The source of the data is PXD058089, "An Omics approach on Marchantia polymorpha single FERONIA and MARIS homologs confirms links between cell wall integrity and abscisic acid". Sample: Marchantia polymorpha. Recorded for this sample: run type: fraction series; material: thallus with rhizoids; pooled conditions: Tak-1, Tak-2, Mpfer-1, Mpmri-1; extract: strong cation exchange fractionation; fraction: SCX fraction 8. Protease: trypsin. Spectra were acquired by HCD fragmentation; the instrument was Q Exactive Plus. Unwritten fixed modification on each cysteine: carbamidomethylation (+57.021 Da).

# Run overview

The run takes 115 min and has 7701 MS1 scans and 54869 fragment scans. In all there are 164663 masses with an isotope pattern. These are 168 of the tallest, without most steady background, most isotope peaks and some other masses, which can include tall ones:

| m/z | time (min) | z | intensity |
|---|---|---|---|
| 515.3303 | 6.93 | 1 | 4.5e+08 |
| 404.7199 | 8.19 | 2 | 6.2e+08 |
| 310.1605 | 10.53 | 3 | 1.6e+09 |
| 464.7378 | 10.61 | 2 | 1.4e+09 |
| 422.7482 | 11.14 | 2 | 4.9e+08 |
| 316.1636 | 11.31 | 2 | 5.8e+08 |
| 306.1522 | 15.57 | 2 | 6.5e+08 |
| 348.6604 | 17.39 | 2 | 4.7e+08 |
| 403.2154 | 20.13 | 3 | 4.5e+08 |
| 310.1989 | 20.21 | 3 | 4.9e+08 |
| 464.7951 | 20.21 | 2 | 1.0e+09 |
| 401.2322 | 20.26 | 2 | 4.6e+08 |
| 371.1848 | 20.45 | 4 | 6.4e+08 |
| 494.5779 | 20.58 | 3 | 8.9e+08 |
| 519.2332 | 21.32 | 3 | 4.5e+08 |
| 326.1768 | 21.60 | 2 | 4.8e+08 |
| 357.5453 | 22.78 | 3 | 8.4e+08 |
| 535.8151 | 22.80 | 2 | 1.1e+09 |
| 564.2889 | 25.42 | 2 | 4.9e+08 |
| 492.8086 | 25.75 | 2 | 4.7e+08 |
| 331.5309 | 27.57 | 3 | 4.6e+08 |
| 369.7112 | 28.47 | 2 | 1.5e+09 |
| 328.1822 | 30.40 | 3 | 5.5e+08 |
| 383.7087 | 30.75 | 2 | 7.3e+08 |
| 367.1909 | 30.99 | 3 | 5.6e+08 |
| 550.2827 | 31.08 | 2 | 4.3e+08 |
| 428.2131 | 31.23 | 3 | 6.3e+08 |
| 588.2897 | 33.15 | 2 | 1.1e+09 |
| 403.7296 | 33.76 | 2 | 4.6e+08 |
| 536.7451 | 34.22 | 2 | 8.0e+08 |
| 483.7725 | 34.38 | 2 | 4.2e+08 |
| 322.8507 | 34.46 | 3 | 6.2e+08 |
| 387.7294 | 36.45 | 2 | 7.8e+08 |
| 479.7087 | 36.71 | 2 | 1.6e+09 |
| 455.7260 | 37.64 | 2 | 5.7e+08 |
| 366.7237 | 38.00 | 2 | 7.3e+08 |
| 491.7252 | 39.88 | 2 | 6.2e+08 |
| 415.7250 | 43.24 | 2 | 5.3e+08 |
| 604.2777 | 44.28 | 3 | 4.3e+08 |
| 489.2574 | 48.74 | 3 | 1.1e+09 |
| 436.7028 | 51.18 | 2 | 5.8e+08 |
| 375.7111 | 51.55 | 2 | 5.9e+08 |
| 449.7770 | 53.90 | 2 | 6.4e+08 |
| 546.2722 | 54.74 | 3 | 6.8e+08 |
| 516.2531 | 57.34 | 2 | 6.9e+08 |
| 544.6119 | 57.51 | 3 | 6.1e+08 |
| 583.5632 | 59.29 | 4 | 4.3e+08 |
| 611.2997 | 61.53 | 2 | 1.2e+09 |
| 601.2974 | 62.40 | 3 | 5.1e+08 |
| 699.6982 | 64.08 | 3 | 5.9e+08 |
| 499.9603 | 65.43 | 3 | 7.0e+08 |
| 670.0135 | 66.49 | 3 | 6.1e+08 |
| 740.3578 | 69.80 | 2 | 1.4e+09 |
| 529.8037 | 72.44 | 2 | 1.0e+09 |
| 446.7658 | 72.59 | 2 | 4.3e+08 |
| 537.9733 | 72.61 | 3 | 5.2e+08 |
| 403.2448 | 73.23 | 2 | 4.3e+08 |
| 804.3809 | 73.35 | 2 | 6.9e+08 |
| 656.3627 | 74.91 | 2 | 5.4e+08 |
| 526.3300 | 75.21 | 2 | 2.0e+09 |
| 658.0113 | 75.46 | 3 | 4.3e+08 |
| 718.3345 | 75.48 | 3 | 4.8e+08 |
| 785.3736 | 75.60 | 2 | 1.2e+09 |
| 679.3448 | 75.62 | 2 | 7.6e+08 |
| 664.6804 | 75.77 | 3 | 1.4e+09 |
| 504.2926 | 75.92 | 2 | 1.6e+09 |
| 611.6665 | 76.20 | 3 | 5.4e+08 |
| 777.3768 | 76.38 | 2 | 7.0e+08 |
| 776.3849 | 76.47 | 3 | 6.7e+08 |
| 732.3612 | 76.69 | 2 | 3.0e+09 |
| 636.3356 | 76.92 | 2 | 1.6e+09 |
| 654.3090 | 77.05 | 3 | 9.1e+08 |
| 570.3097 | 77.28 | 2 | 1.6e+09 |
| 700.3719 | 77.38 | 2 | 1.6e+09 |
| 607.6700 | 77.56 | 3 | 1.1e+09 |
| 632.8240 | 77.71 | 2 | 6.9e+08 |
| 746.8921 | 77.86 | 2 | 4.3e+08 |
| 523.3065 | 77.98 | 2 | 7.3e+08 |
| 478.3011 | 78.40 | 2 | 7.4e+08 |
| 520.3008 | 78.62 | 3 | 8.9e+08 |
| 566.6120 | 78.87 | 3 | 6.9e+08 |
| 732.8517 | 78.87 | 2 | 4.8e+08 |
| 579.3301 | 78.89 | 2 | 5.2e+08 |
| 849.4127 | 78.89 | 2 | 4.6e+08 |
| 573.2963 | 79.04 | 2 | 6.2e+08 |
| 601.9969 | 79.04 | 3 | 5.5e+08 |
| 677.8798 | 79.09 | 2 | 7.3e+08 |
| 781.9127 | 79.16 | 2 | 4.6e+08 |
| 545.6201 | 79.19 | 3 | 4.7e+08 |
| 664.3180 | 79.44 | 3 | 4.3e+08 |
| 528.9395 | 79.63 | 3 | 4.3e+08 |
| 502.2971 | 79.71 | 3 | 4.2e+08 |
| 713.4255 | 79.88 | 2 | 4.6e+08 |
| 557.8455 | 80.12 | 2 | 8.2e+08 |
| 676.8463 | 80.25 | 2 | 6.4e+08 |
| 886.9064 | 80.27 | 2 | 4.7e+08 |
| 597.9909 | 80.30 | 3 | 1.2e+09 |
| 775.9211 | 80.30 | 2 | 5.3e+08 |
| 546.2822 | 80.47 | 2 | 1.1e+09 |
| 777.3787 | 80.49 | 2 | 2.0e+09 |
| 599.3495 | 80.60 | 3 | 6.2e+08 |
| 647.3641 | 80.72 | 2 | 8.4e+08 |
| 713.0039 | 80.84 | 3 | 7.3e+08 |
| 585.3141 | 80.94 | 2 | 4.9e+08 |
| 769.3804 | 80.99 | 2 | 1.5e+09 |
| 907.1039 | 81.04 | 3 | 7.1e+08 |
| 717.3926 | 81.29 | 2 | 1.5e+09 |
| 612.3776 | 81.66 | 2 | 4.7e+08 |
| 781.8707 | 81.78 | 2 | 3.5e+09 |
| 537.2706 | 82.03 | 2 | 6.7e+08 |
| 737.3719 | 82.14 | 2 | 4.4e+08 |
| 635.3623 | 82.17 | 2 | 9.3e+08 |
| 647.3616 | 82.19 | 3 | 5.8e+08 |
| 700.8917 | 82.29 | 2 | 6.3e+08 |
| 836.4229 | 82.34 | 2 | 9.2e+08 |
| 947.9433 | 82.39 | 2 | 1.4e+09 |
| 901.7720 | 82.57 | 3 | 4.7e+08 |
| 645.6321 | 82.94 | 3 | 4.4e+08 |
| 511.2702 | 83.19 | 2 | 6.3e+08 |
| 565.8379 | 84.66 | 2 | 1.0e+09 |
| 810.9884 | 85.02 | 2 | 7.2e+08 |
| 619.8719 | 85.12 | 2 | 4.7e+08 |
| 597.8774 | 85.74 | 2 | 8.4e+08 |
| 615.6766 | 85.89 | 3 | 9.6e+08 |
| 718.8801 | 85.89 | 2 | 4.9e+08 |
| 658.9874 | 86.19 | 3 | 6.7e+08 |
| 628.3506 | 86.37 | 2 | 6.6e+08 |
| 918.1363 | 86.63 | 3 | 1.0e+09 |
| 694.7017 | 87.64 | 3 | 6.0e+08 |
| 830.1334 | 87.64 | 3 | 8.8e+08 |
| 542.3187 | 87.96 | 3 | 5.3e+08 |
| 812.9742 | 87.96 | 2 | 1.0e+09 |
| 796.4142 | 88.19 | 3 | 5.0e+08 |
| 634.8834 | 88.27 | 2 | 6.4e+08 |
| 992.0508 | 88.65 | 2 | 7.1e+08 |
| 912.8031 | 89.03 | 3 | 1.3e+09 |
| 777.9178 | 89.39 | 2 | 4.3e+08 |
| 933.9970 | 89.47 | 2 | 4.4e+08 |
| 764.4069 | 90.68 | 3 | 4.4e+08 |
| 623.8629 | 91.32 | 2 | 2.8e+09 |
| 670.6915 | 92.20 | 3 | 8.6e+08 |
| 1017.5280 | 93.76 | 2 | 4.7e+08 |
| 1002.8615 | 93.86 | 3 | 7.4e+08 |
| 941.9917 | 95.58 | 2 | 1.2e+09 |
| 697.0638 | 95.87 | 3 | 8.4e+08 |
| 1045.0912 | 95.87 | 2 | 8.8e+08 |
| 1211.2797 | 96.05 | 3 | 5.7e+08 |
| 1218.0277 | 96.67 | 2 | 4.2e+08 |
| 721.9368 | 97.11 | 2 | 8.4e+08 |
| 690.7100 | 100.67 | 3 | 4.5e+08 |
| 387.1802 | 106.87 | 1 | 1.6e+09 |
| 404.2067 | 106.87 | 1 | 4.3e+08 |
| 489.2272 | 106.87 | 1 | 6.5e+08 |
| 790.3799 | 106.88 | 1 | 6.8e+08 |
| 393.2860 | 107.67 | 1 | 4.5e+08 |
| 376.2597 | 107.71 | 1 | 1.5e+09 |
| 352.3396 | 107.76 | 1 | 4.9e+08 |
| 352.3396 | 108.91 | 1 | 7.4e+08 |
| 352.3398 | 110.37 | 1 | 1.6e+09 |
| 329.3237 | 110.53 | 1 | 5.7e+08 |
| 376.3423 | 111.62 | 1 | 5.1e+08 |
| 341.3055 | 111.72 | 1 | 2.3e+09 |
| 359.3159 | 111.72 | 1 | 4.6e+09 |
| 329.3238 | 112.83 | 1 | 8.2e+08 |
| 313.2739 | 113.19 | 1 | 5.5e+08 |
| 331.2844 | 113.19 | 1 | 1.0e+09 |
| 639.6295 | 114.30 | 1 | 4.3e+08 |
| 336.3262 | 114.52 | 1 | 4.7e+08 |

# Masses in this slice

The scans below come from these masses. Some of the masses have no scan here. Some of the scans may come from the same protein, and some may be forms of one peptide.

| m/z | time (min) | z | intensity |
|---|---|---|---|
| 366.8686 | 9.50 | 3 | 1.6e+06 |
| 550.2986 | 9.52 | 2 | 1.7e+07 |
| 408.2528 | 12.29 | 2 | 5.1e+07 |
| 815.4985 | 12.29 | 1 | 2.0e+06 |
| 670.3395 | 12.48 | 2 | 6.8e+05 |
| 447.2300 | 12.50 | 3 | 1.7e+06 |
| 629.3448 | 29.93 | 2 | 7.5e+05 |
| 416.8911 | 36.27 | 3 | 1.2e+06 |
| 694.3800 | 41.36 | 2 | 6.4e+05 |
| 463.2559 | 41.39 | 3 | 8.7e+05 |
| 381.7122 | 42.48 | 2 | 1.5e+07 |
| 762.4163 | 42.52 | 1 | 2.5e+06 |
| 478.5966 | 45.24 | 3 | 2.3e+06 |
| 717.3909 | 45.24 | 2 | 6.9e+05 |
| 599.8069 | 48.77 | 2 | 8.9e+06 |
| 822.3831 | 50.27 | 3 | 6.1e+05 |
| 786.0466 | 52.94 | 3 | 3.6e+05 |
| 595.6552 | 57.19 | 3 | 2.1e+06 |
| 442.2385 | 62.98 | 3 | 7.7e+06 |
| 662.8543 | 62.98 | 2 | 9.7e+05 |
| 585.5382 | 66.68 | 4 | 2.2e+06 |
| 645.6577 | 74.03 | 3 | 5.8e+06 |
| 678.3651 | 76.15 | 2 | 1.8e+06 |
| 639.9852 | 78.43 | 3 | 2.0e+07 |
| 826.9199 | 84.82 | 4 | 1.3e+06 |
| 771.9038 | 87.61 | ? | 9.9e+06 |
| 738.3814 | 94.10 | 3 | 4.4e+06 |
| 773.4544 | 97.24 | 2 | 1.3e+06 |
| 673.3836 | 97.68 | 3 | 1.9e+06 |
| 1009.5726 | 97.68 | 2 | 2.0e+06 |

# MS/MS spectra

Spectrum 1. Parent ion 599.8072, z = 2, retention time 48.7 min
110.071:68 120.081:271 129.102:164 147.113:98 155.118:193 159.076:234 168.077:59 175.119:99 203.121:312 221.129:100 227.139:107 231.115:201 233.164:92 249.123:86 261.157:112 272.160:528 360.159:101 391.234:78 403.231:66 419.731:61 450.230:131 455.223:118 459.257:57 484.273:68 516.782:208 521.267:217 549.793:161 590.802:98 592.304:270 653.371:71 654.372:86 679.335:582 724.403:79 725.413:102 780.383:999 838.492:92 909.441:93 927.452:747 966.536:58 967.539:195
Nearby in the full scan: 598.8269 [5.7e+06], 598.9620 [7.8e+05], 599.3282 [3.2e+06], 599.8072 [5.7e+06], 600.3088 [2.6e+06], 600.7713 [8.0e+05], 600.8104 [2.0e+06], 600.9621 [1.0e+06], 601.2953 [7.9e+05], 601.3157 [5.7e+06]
Best match: TGLFTSAATSSR - 0.99
Protein: Vesicle tethering protein Uso1/P115-like head domain-containing protein (AXG93_4123s1160, A0A176WL33)
Annotated peaks:
780.383  y8
927.452  y9
679.335  y7
272.160  b3
120.081  immonium F
592.304  y6
159.076  b2
521.267  y5
450.230  y4
455.223  y9-H2O 2+
221.129  int FT-CO
175.119  y1
590.802  prec-H2O 2+
909.441  y9-H2O
249.123  int FT
Likely interfering peptide: VMELAHIAANK (2+, m/z 598.83): y1 147.113, b2 231.115, y2 261.157, b3 360.159, y4 403.231, y6 653.371, y9 966.536

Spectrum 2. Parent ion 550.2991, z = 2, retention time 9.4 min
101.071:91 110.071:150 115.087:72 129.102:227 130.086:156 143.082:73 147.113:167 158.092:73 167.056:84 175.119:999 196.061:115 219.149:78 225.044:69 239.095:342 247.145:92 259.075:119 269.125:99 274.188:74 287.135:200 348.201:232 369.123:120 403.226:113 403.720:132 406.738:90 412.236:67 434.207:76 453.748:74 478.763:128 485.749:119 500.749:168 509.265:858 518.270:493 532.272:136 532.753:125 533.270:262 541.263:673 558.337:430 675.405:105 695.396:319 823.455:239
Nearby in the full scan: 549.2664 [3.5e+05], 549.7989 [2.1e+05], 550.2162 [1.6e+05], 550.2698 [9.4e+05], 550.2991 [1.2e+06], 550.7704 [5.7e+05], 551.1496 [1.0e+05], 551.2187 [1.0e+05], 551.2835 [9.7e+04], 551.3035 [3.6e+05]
Best match: AASGHVATTGVK isolated at M+1 - 0.70
Protein: THO complex subunit 2 (AXG93_3818s1490, A0A176VH08), if the peptide is right
Annotated peaks:
129.102  y1-H2O
287.135  b4
147.113  y1
130.086  y1-NH3
110.071  immonium H
478.763  y10 2+
675.405  y7
269.125  b4-H2O
406.738  y8 2+
143.082  b2
115.087  a2

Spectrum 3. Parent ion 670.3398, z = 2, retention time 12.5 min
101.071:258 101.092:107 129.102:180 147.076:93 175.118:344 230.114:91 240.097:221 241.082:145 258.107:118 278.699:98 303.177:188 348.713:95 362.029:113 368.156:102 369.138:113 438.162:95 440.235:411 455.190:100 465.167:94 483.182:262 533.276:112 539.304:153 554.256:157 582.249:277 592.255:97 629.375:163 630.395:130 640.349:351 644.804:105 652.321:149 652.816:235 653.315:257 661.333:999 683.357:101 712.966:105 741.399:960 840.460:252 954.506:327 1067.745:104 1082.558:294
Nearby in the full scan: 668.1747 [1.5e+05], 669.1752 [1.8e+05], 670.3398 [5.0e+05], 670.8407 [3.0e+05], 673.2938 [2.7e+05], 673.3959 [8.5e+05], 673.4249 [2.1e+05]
Best match: QEQNVTTVHQR - 0.99
Protein: THO complex subunit 2 (AXG93_3818s1490, A0A176VH08)
Annotated peaks:
661.333  prec-H2O 2+
741.399  y6
440.235  y3
640.349  y5
175.118  y1
954.506  y8
1082.558  y9
582.249  b5-NH3
483.182  b4-NH3
101.071  a1
840.460  y7
240.097  b2-H2O
303.177  y2
539.304  y4
241.082  b2-NH3
258.107  b2
369.138  b3-NH3
533.276  y9-NH3 2+
368.156  b3-H2O
230.114  a2

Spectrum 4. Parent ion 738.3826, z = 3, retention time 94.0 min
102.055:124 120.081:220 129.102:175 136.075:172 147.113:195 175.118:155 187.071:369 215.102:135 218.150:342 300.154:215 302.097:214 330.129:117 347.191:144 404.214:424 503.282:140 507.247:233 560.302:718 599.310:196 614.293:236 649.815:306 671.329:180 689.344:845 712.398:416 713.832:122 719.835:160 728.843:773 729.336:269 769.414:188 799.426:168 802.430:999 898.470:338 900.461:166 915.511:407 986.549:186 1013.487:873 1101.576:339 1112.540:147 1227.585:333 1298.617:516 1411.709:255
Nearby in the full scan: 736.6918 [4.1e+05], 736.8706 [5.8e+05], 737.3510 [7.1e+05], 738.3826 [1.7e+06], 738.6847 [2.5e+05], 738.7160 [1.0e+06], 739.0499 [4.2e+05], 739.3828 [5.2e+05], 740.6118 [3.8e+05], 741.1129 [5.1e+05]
Best match: ARLEELGEDVDALLEGVGEAK - 0.99
Protein: Vesicle tethering protein Uso1/P115-like head domain-containing protein (AXG93_4123s1160, A0A176WL33)
Annotated peaks:
802.430  y8
1013.487  b9
689.344  y7
560.302  y6
1298.617  b12
404.214  y4
712.398  b6
915.511  y9
187.071  int GE
218.150  y2
1101.576  y11
898.470  b8
1227.585  b11
649.815  b12 2+
1411.709  b13
614.293  b11 2+
507.247  b9 2+
300.154  int ELG
302.097  int GED
599.310  b5
147.113  y1
769.414  b7
986.549  y10
671.329  y7-H2O
129.102  y1-H2O
347.191  y3
503.282  y5
215.102  int DV
102.055  immonium E
330.129  int DVD

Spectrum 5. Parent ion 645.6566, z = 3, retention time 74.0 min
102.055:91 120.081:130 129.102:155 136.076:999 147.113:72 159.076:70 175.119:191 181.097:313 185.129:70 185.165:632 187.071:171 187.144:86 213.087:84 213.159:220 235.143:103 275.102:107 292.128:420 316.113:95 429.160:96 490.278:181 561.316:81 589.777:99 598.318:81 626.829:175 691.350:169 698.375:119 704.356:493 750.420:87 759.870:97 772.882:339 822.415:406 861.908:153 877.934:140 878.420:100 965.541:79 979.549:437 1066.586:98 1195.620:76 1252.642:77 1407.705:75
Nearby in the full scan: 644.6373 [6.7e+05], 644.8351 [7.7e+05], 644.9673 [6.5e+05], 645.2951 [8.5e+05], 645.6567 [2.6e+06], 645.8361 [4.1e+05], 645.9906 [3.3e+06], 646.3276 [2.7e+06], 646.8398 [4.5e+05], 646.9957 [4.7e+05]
Best match: IVGEEPDSEPALHCILR - 0.90; or YQVYEGETSKEVFSLR - 0.05
More than one peptide fits the precursor and some of the fragments.
Protein: Vesicle tethering protein Uso1/P115-like head domain-containing protein (AXG93_4123s1160, A0A176WL33)
Annotated peaks, assuming the first:
185.165  a2
704.356  y12 2+
979.549  y8
213.159  b2
175.119  y1
490.278  y8 2+
861.908  y15 2+
698.375  y5
759.870  y13-H2O 2+
429.160  int EPDS
316.113  int GEE
102.055  immonium E
561.316  y4
598.318  y10 2+
1195.620  y10
1407.705  y12

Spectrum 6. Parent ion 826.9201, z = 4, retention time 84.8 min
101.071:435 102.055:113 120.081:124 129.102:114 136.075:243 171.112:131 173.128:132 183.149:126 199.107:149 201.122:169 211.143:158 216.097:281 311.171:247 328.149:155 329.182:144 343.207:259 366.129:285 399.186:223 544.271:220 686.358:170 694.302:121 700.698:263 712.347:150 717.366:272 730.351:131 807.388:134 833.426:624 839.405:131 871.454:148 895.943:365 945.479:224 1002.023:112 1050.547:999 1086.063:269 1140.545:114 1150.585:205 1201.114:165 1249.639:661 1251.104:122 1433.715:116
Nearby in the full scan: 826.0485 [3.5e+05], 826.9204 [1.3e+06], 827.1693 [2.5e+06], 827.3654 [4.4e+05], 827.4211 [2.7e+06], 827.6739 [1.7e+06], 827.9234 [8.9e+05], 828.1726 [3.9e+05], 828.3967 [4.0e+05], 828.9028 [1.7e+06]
Best match: ISQYSDLPTEAPLVIEDHRPAIEWPNEGK - 0.99
Protein: Uncharacterized protein (Mp_7g13400, A0AAF6BZ56)
Annotated peaks:
1050.547  y18 2+
1249.639  y22 2+
833.426  y22 3+
101.071  immonium Q
895.943  y15 2+
366.129  int YSD
216.097  int SQ
717.366  y12 2+
1086.063  y19 2+
700.698  y18 3+
311.171  b3-H2O
136.075  immonium Y
945.479  y16 2+
399.186  int PTEA
544.271  y5
1150.585  y20 2+
201.122  b2
1201.114  y21 2+
211.143  int LP
328.149  int PTE
712.347  y6-H2O
199.107  int PT
329.182  b3
807.388  b7
173.128  a2
171.112  int PT-CO
730.351  y6
839.405  y14 2+
183.149  int LP-CO
694.302  b6
1433.715  y12
129.102  y1-H2O
102.055  immonium E
1002.023  y17 2+

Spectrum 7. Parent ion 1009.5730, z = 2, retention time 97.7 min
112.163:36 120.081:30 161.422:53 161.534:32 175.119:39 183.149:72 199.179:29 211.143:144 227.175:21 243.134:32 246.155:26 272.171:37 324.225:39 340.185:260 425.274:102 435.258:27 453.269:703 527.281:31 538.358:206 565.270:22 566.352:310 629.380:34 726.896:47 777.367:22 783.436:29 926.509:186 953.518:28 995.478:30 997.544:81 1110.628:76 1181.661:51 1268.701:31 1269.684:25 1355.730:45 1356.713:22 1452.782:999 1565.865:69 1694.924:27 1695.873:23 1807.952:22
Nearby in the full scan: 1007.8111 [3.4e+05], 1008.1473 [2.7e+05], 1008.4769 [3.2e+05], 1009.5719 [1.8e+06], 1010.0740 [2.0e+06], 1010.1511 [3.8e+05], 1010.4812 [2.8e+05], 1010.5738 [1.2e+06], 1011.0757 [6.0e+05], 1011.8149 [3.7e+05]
Best match: IPLEIPSSALAPAELLMPR - 0.99
Protein: Vesicle tethering protein Uso1/P115-like head domain-containing protein (AXG93_4123s1160, A0A176WL33)
Annotated peaks:
1452.782  y14
453.269  b4
566.352  b5
340.185  int PLE
538.358  a5
926.509  y8
211.143  b2
425.274  a4
997.544  y9
1110.628  y10
183.149  a2
1565.865  y15
1181.661  y11
726.896  y14 2+
1355.730  y13
324.225  b3
175.119  y1
272.171  y2
629.380  y5
243.134  int LE
1268.701  y12
527.281  int PSSALA
199.179  int LL-CO
783.436  y15 2+
435.258  b4-H2O
227.175  int LL

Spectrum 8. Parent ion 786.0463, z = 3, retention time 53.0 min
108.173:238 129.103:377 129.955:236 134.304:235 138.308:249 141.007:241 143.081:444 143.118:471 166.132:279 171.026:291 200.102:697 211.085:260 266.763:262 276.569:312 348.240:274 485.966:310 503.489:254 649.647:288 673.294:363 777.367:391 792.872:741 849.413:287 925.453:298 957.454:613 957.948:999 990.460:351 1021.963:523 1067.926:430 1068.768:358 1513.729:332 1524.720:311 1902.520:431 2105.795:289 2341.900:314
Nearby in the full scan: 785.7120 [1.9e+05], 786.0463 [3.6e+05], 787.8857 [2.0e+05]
Best match: AAGLETDLAQM[+15.9949]PHGDKTEIGER isolated at M+1 - 0.85
Protein: Uncharacterized protein (Mp_7g13400, A0AAF6BZ56)
Annotated peaks:
957.948  y17 2+ 13C
792.872  y14 2+
200.102  b3
957.454  y17 2+
1021.963  y18 2+
143.081  b2
1513.729  y13
925.453  y17-CH4SO 2+
849.413  y15 2+

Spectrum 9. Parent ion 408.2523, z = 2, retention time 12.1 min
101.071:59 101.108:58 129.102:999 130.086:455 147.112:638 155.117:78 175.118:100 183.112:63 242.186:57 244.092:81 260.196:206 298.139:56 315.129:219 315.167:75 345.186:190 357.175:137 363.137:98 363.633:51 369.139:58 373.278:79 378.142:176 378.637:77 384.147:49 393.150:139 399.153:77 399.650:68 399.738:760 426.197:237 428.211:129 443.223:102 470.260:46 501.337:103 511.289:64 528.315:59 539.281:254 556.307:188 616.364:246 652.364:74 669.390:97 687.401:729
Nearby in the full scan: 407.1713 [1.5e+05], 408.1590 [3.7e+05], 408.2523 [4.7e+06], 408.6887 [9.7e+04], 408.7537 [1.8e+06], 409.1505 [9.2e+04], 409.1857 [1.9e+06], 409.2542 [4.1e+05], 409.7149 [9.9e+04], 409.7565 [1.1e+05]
Best match: KADQLLK - 0.99
Protein: Uncharacterized protein (Mp_4g15750, A0AAF6BAA6)
Annotated peaks:
129.102  y1-H2O
399.738  prec-NH3 2+
687.401  y6
147.112  y1
130.086  y1-NH3
539.281  b5-NH3
616.364  y5
426.197  b4-NH3
315.129  int ADQ
260.196  y2
556.307  b5
357.175  int DQL
428.211  int ADQL
501.337  y4
443.223  b4
669.390  b6
244.092  int DQ
373.278  y3
315.167  b3
652.364  b6-NH3
183.112  b2-NH3
528.315  a5
101.071  immonium Q
101.108  a1
242.186  y2-H2O
298.139  b3-NH3
470.260  int DQLL

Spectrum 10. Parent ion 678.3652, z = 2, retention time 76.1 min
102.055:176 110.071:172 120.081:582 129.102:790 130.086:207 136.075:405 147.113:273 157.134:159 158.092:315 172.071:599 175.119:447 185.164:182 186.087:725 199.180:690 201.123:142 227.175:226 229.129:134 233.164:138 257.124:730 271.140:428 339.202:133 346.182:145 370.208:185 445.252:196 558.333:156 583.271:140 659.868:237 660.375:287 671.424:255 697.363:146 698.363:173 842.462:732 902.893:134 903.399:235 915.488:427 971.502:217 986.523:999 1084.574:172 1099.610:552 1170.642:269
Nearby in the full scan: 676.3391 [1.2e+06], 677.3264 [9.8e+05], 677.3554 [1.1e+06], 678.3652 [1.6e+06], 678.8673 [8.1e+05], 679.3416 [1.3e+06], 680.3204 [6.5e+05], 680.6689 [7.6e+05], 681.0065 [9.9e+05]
Best match: NAALAEDLLVNGR - 0.99
Protein: Vesicle tethering protein Uso1/P115-like head domain-containing protein (AXG93_4123s1160, A0A176WL33)
Annotated peaks:
986.523  y9
257.124  b3
186.087  b2
199.180  int LL-CO
172.071  int NG
1099.610  y10
175.119  y1
271.140  int VNG
915.488  y8
158.092  a2
1170.642  y11
671.424  y6
227.175  int LL
445.252  y4
370.208  b4
102.055  immonium E
558.333  y5
346.182  y3
229.129  a3

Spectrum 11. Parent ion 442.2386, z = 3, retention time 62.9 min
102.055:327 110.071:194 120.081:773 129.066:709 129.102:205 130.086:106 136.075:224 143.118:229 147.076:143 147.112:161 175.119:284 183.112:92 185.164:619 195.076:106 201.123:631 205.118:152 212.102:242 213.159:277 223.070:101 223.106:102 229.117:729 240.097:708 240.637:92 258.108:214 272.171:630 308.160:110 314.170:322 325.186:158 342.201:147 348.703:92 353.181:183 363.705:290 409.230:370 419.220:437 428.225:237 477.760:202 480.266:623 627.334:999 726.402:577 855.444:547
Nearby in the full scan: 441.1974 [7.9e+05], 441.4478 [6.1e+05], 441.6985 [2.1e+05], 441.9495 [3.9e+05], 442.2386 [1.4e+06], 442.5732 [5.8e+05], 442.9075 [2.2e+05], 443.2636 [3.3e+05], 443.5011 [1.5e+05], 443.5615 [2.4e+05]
Best match: EQIVEVFAHPR - 0.99
Protein: Vesicle tethering protein Uso1/P115-like head domain-containing protein (AXG93_4123s1160, A0A176WL33)
Annotated peaks:
627.334  y5
120.081  immonium F
229.117  int VE
240.097  b2-H2O
201.123  int VE-CO
272.171  y2
480.266  y4
185.164  int IV-CO
726.402  y6
855.444  y7
419.220  y7-H2O 2+
409.230  y3
102.055  a1
314.170  y5 2+
363.705  y6 2+
175.119  y1
213.159  int IV
428.225  y7 2+
258.108  b2
477.760  y8 2+
110.071  immonium H
353.181  b3-H2O
205.118  y3 2+
342.201  int IVE
240.637  y4 2+

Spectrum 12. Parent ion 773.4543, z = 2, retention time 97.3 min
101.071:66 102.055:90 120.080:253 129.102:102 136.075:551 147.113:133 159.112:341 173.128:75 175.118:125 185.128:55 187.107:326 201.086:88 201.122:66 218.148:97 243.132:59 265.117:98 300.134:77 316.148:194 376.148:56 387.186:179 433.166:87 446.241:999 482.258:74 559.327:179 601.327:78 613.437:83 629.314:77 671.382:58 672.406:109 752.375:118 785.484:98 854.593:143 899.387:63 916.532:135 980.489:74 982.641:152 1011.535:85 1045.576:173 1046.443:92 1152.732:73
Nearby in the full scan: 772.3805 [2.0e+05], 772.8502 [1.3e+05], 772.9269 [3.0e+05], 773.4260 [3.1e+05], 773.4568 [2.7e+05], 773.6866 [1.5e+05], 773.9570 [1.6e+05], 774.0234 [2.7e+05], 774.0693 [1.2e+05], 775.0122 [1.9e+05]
Best match: ETYGLQQIVLLLR - 0.90
Protein: Vesicle tethering protein Uso1/P115-like head domain-containing protein (AXG93_4123s1160, A0A176WL33)
Annotated peaks:
136.075  immonium Y
982.641  y8
854.593  y7
175.118  y1
102.055  a1
433.166  b4-H2O
613.437  y5
1152.732  y10
101.071  immonium Q
376.148  b3-H2O

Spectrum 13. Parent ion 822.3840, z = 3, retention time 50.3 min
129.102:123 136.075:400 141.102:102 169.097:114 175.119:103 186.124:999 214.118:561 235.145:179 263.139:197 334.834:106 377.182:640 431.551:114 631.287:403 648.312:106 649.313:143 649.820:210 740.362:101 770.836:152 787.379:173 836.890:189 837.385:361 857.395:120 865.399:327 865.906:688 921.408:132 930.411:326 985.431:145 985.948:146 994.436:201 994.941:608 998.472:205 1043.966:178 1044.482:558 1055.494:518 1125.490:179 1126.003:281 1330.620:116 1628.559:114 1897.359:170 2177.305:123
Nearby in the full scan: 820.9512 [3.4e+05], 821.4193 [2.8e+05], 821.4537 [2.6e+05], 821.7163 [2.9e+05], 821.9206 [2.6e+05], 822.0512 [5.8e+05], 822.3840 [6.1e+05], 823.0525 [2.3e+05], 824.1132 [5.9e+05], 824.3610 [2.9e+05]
Best match: NVYVEEGPYDNKGPGGGVGGGGGGGGR isolated at M+2 - 0.80; or NVYVEEGPYDN[+0.9840]KGPGGGVGGGGGGGGR isolated at M+1 - 0.10
Either deamidation, or the instrument picked a heavier isotope.
Protein: THO complex subunit 2 (AXG93_3818s1490, A0A176VH08)
Annotated peaks, assuming the first:
186.124  a2
865.906  y21 2+ 13C
377.182  b3
994.941  y23 2+ 13C
214.118  b2
1055.494  y15
631.287  y9
136.075  immonium Y
837.385  y20 2+ 13C
865.399  y21 2+
649.820  y17 2+ 13C
998.472  y14
994.436  y23 2+
263.139  int VY
836.890  y20 2+
235.145  int VY-CO
1125.490  y25 2+
1043.966  y24 2+
787.379  y11
985.431  y23-H2O 2+
649.313  y17 2+
921.408  y22-NH3 2+
175.119  y1

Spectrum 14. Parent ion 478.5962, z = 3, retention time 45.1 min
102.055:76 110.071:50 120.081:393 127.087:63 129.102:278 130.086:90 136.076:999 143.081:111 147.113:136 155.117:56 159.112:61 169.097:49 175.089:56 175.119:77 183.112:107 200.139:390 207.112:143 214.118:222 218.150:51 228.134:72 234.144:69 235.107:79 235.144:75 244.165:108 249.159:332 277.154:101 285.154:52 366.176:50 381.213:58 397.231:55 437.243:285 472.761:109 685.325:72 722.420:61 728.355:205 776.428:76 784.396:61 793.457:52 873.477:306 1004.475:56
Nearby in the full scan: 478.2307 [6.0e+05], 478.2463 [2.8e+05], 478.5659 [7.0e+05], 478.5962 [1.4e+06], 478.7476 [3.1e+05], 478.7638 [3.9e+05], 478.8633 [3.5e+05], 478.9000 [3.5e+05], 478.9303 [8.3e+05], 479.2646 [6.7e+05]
Best match: YLAAAAPSSADKLR - 0.90
Protein: Vesicle tethering protein Uso1/P115-like head domain-containing protein (AXG93_4123s1160, A0A176WL33)
Annotated peaks:
136.076  immonium Y
200.139  y3-NH3 2+
249.159  a2
873.477  y8
437.243  y8 2+
214.118  int AAA
143.081  int AA
472.761  y9 2+
277.154  b2
175.119  y1
776.428  y7
285.154  int AAAA
169.097  int AP

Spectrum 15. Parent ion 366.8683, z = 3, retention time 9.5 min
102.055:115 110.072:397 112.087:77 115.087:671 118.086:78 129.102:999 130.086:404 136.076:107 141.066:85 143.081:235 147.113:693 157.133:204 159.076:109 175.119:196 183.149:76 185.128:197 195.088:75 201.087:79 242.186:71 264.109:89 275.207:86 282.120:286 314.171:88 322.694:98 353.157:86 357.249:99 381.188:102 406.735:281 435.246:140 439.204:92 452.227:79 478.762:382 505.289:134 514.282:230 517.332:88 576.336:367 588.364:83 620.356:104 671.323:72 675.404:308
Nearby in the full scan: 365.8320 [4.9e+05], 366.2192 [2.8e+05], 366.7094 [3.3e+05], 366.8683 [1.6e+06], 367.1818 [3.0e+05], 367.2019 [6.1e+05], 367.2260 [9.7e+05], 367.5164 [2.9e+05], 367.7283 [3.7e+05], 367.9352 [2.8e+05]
Best match: AASGHVATTGVK - 0.99
Protein: THO complex subunit 2 (AXG93_3818s1490, A0A176VH08)
Annotated peaks:
129.102  y1-H2O
147.113  y1
115.087  a2
130.086  y1-NH3
110.072  immonium H
478.762  y10 2+
576.336  y6
675.404  y7
282.120  int SGH
406.735  y8 2+
143.081  b2
514.282  y11 2+
435.246  y9 2+
159.076  int AS
381.188  int SGHV
264.109  int SGH-H2O
353.157  int ASGH
141.066  int AS-H2O
195.088  int GH

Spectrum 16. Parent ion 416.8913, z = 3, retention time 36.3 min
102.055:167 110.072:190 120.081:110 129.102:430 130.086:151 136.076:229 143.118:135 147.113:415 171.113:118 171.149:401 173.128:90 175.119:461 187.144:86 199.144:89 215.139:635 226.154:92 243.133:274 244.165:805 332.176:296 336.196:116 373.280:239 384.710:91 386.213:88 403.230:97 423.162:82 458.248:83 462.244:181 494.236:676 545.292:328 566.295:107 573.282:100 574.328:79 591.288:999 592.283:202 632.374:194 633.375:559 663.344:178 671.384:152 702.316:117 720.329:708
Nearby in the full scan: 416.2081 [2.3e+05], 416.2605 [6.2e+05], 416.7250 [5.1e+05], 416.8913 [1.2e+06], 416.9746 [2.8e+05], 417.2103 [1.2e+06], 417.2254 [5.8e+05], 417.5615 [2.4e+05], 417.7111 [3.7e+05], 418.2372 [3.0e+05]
Best match: VHEAGPISVDPK - 0.90
Protein: THO complex subunit 2 (AXG93_3818s1490, A0A176VH08)
Annotated peaks:
591.288  b6
244.165  y2
494.236  b5
129.102  y1-H2O
147.113  y1
545.292  y5
110.072  immonium H
102.055  immonium E
130.086  y1-NH3
566.295  y11-H2O 2+
573.282  b6-H2O
226.154  y2-H2O

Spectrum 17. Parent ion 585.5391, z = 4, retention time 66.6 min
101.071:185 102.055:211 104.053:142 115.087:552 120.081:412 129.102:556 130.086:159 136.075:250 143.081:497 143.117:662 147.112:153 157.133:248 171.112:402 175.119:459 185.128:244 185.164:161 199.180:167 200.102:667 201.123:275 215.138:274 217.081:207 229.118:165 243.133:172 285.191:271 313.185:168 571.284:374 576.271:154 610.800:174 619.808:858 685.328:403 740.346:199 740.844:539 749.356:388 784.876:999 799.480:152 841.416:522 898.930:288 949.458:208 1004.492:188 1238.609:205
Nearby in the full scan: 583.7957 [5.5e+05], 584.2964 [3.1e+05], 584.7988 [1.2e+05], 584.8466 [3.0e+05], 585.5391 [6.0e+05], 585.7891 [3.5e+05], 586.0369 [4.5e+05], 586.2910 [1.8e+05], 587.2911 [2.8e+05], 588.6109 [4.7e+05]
Best match: AAGLETDLAQMPHGDKTEIGER - 0.99
Protein: Uncharacterized protein (Mp_7g13400, A0AAF6BZ56)
Annotated peaks:
784.876  y14 2+
619.808  y11 2+
200.102  b3
143.117  int GL-CO
115.087  a2
740.844  y13-NH3 2+
841.416  y15 2+
143.081  b2
175.119  y1
685.328  y12 2+
171.112  int GL
749.356  y13 2+
571.284  y10 2+
898.930  y16 2+
201.123  int DL-CO
215.138  int LE-CO
285.191  a4
157.133  int LA-CO
185.128  int LA
102.055  immonium E
949.458  y17 2+
217.081  int TD
1238.609  y11
740.346  y13-H2O 2+
1004.492  y9
101.071  immonium Q
610.800  y11-H2O 2+
243.133  int LE
313.185  b4
229.118  int DL
104.053  immonium M

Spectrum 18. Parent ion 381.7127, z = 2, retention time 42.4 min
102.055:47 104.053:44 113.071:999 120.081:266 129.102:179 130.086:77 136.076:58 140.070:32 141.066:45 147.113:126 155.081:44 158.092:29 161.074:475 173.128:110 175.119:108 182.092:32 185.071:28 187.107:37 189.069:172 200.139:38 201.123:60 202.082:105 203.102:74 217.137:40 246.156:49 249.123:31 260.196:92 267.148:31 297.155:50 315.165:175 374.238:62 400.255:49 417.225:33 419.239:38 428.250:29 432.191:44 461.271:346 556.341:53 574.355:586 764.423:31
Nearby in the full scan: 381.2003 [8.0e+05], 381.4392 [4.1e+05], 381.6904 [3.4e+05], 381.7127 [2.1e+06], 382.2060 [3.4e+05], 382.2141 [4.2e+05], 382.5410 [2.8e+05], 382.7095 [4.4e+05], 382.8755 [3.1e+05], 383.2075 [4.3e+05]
Best match: GMLSNLK - 0.90
Protein: Uncharacterized protein (Mp_4g15750, A0AAF6BAA6)
Annotated peaks:
574.355  y5
161.074  a2
461.271  y4
129.102  y1-H2O
315.165  int LSN
189.069  b2
147.113  y1
173.128  int LS-CO
202.082  int SN
260.196  y2
130.086  y1-NH3
374.238  y3
201.123  int LS
556.341  y5-H2O
297.155  int LSN-H2O
104.053  immonium M
428.250  int LSNL

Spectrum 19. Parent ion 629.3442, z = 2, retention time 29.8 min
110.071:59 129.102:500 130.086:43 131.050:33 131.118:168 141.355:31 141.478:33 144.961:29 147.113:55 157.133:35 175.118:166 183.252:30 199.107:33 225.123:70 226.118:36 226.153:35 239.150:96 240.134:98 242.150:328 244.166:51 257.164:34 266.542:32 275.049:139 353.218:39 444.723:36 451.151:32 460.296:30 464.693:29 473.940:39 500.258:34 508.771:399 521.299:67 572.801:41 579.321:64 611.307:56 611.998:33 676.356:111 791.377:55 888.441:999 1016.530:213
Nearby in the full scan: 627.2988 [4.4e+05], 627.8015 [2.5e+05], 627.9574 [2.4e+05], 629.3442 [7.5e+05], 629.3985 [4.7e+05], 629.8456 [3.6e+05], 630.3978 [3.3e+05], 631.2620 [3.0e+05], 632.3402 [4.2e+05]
Best match: LQKPDSETALR - 0.99
Protein: MATH domain-containing protein (AXG93_4510s1050, A0A176WFE5)
Annotated peaks:
888.441  y8
508.771  y9 2+
242.150  b2
1016.530  y9
175.118  y1
676.356  y6
225.123  b2-NH3
572.801  y10 2+
353.218  b3-NH3
444.723  y8 2+
226.153  int KP
500.258  y9-NH3 2+

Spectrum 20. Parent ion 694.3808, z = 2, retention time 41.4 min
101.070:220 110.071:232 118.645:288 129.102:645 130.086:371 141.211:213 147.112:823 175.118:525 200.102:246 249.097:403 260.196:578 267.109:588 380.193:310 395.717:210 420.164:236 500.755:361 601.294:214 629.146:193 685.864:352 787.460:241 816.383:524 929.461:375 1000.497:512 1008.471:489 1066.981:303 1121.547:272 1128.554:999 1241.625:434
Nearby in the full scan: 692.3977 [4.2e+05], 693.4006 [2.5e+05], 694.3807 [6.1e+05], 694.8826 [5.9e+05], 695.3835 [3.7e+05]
Best match: LRESDSQLAQLK - 0.99
Protein: MATH domain-containing protein (AXG93_4510s1050, A0A176WFE5)
Annotated peaks:
1128.554  b10
147.112  y1
129.102  y1-H2O
260.196  y2
816.383  b7
1000.497  b9
1241.625  b11
929.461  b8
130.086  y1-NH3
500.755  b9 2+
685.864  prec-NH3 2+
200.102  int AQ
787.460  y7
101.070  immonium Q
601.294  b5

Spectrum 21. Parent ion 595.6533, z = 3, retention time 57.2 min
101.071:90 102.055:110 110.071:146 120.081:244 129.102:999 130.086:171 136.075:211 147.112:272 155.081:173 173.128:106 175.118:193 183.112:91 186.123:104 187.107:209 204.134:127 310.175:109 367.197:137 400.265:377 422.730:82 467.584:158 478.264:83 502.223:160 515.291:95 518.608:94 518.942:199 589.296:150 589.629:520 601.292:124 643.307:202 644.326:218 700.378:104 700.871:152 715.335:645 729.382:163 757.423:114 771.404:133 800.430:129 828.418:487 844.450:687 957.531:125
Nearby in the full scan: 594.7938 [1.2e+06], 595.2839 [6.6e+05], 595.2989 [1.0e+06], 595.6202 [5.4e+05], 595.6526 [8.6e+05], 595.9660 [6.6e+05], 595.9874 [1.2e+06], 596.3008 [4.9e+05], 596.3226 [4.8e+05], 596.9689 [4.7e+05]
Best match: RTEDVNLISIEDPKR - 0.99
Protein: THO complex subunit 2 (AXG93_3818s1490, A0A176VH08)
Annotated peaks:
844.450  y7
715.335  b6
828.418  b7
400.265  y3
175.118  y1
502.223  b4
957.531  y8
601.292  b5
757.423  y6
102.055  immonium E
515.291  y4
422.730  y7 2+

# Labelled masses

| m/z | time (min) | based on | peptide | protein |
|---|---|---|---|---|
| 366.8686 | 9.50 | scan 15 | AASGHVATTGVK | THO complex subunit 2 (A0A176VH08) |
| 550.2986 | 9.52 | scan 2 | AASGHVATTGVK isolated at M+1 (uncertain) | THO complex subunit 2 (A0A176VH08), if the peptide is right |
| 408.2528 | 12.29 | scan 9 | KADQLLK | Uncharacterized protein (A0AAF6BAA6) |
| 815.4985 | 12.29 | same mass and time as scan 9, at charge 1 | KADQLLK | Uncharacterized protein (A0AAF6BAA6) |
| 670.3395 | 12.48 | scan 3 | QEQNVTTVHQR | THO complex subunit 2 (A0A176VH08) |
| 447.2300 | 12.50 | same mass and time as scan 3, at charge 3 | QEQNVTTVHQR | THO complex subunit 2 (A0A176VH08) |
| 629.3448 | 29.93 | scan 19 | LQKPDSETALR | MATH domain-containing protein (A0A176WFE5) |
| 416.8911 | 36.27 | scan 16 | VHEAGPISVDPK | THO complex subunit 2 (A0A176VH08) |
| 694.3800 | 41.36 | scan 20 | LRESDSQLAQLK | MATH domain-containing protein (A0A176WFE5) |
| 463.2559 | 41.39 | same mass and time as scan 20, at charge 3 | LRESDSQLAQLK | MATH domain-containing protein (A0A176WFE5) |
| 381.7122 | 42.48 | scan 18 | GMLSNLK | Uncharacterized protein (A0AAF6BAA6) |
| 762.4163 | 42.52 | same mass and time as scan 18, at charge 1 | GMLSNLK | Uncharacterized protein (A0AAF6BAA6) |
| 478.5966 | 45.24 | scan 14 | YLAAAAPSSADKLR | Vesicle tethering protein Uso1/P115-like head domain-containing protein (A0A176WL33) |
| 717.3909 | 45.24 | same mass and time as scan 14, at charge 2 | YLAAAAPSSADKLR | Vesicle tethering protein Uso1/P115-like head domain-containing protein (A0A176WL33) |
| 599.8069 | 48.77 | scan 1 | TGLFTSAATSSR | Vesicle tethering protein Uso1/P115-like head domain-containing protein (A0A176WL33) |
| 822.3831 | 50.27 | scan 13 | NVYVEEGPYDNKGPGGGVGGGGGGGGR isolated at M+2 (uncertain) | THO complex subunit 2 (A0A176VH08) |
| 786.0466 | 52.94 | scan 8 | AAGLETDLAQM[+15.9949]PHGDKTEIGER isolated at M+1 | Uncharacterized protein (A0AAF6BZ56) |
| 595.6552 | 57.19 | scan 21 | RTEDVNLISIEDPKR | THO complex subunit 2 (A0A176VH08) |
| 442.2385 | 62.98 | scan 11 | EQIVEVFAHPR | Vesicle tethering protein Uso1/P115-like head domain-containing protein (A0A176WL33) |
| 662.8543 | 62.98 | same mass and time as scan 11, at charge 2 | EQIVEVFAHPR | Vesicle tethering protein Uso1/P115-like head domain-containing protein (A0A176WL33) |
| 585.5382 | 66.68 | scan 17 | AAGLETDLAQMPHGDKTEIGER | Uncharacterized protein (A0AAF6BZ56) |
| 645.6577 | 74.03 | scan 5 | IVGEEPDSEPALHCILR | Vesicle tethering protein Uso1/P115-like head domain-containing protein (A0A176WL33) |
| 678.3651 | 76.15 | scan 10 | NAALAEDLLVNGR | Vesicle tethering protein Uso1/P115-like head domain-containing protein (A0A176WL33) |
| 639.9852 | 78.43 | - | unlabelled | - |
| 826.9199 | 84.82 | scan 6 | ISQYSDLPTEAPLVIEDHRPAIEWPNEGK | Uncharacterized protein (A0AAF6BZ56) |
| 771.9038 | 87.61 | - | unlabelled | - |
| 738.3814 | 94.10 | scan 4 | ARLEELGEDVDALLEGVGEAK | Vesicle tethering protein Uso1/P115-like head domain-containing protein (A0A176WL33) |
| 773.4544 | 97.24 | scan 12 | ETYGLQQIVLLLR | Vesicle tethering protein Uso1/P115-like head domain-containing protein (A0A176WL33) |
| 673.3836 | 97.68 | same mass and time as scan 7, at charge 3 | IPLEIPSSALAPAELLMPR | Vesicle tethering protein Uso1/P115-like head domain-containing protein (A0A176WL33) |
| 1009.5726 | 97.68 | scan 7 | IPLEIPSSALAPAELLMPR | Vesicle tethering protein Uso1/P115-like head domain-containing protein (A0A176WL33) |

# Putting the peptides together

- Scans 1, 4, 5, 7, 10, 11, 12 and 14: 8 peptides of Vesicle tethering protein Uso1/P115-like head domain-containing protein (AXG93_4123s1160, A0A176WL33). These scans cover residues 297-309, 417-433, 535-553, 557-570, 680-691, 756-766, 809-821 and 965-985 of its 993 residues.
- Scans 3, 13, 15, 16 and 21: 5 peptides of THO complex subunit 2 (AXG93_3818s1490, A0A176VH08). These scans cover residues 422-433, 1002-1012, 1361-1372, 1790-1804 and 1896-1922 of its 1978 residues. Scan 2 may belong here too.
- Scans 6, 8 and 17: 2 peptides of Uncharacterized protein (Mp_7g13400, A0AAF6BZ56). These scans cover residues 722-743 and 1213-1241 of its 1487 residues.
- Scans 9 and 18: 2 peptides of Uncharacterized protein (Mp_4g15750, A0AAF6BAA6). These scans cover residues 96-102 and 238-244 of its 253 residues.
- Scans 19 and 20: 2 peptides of MATH domain-containing protein (AXG93_4510s1050, A0A176WFE5). These scans cover residues 1020-1030 and 1455-1466 of its 1679 residues.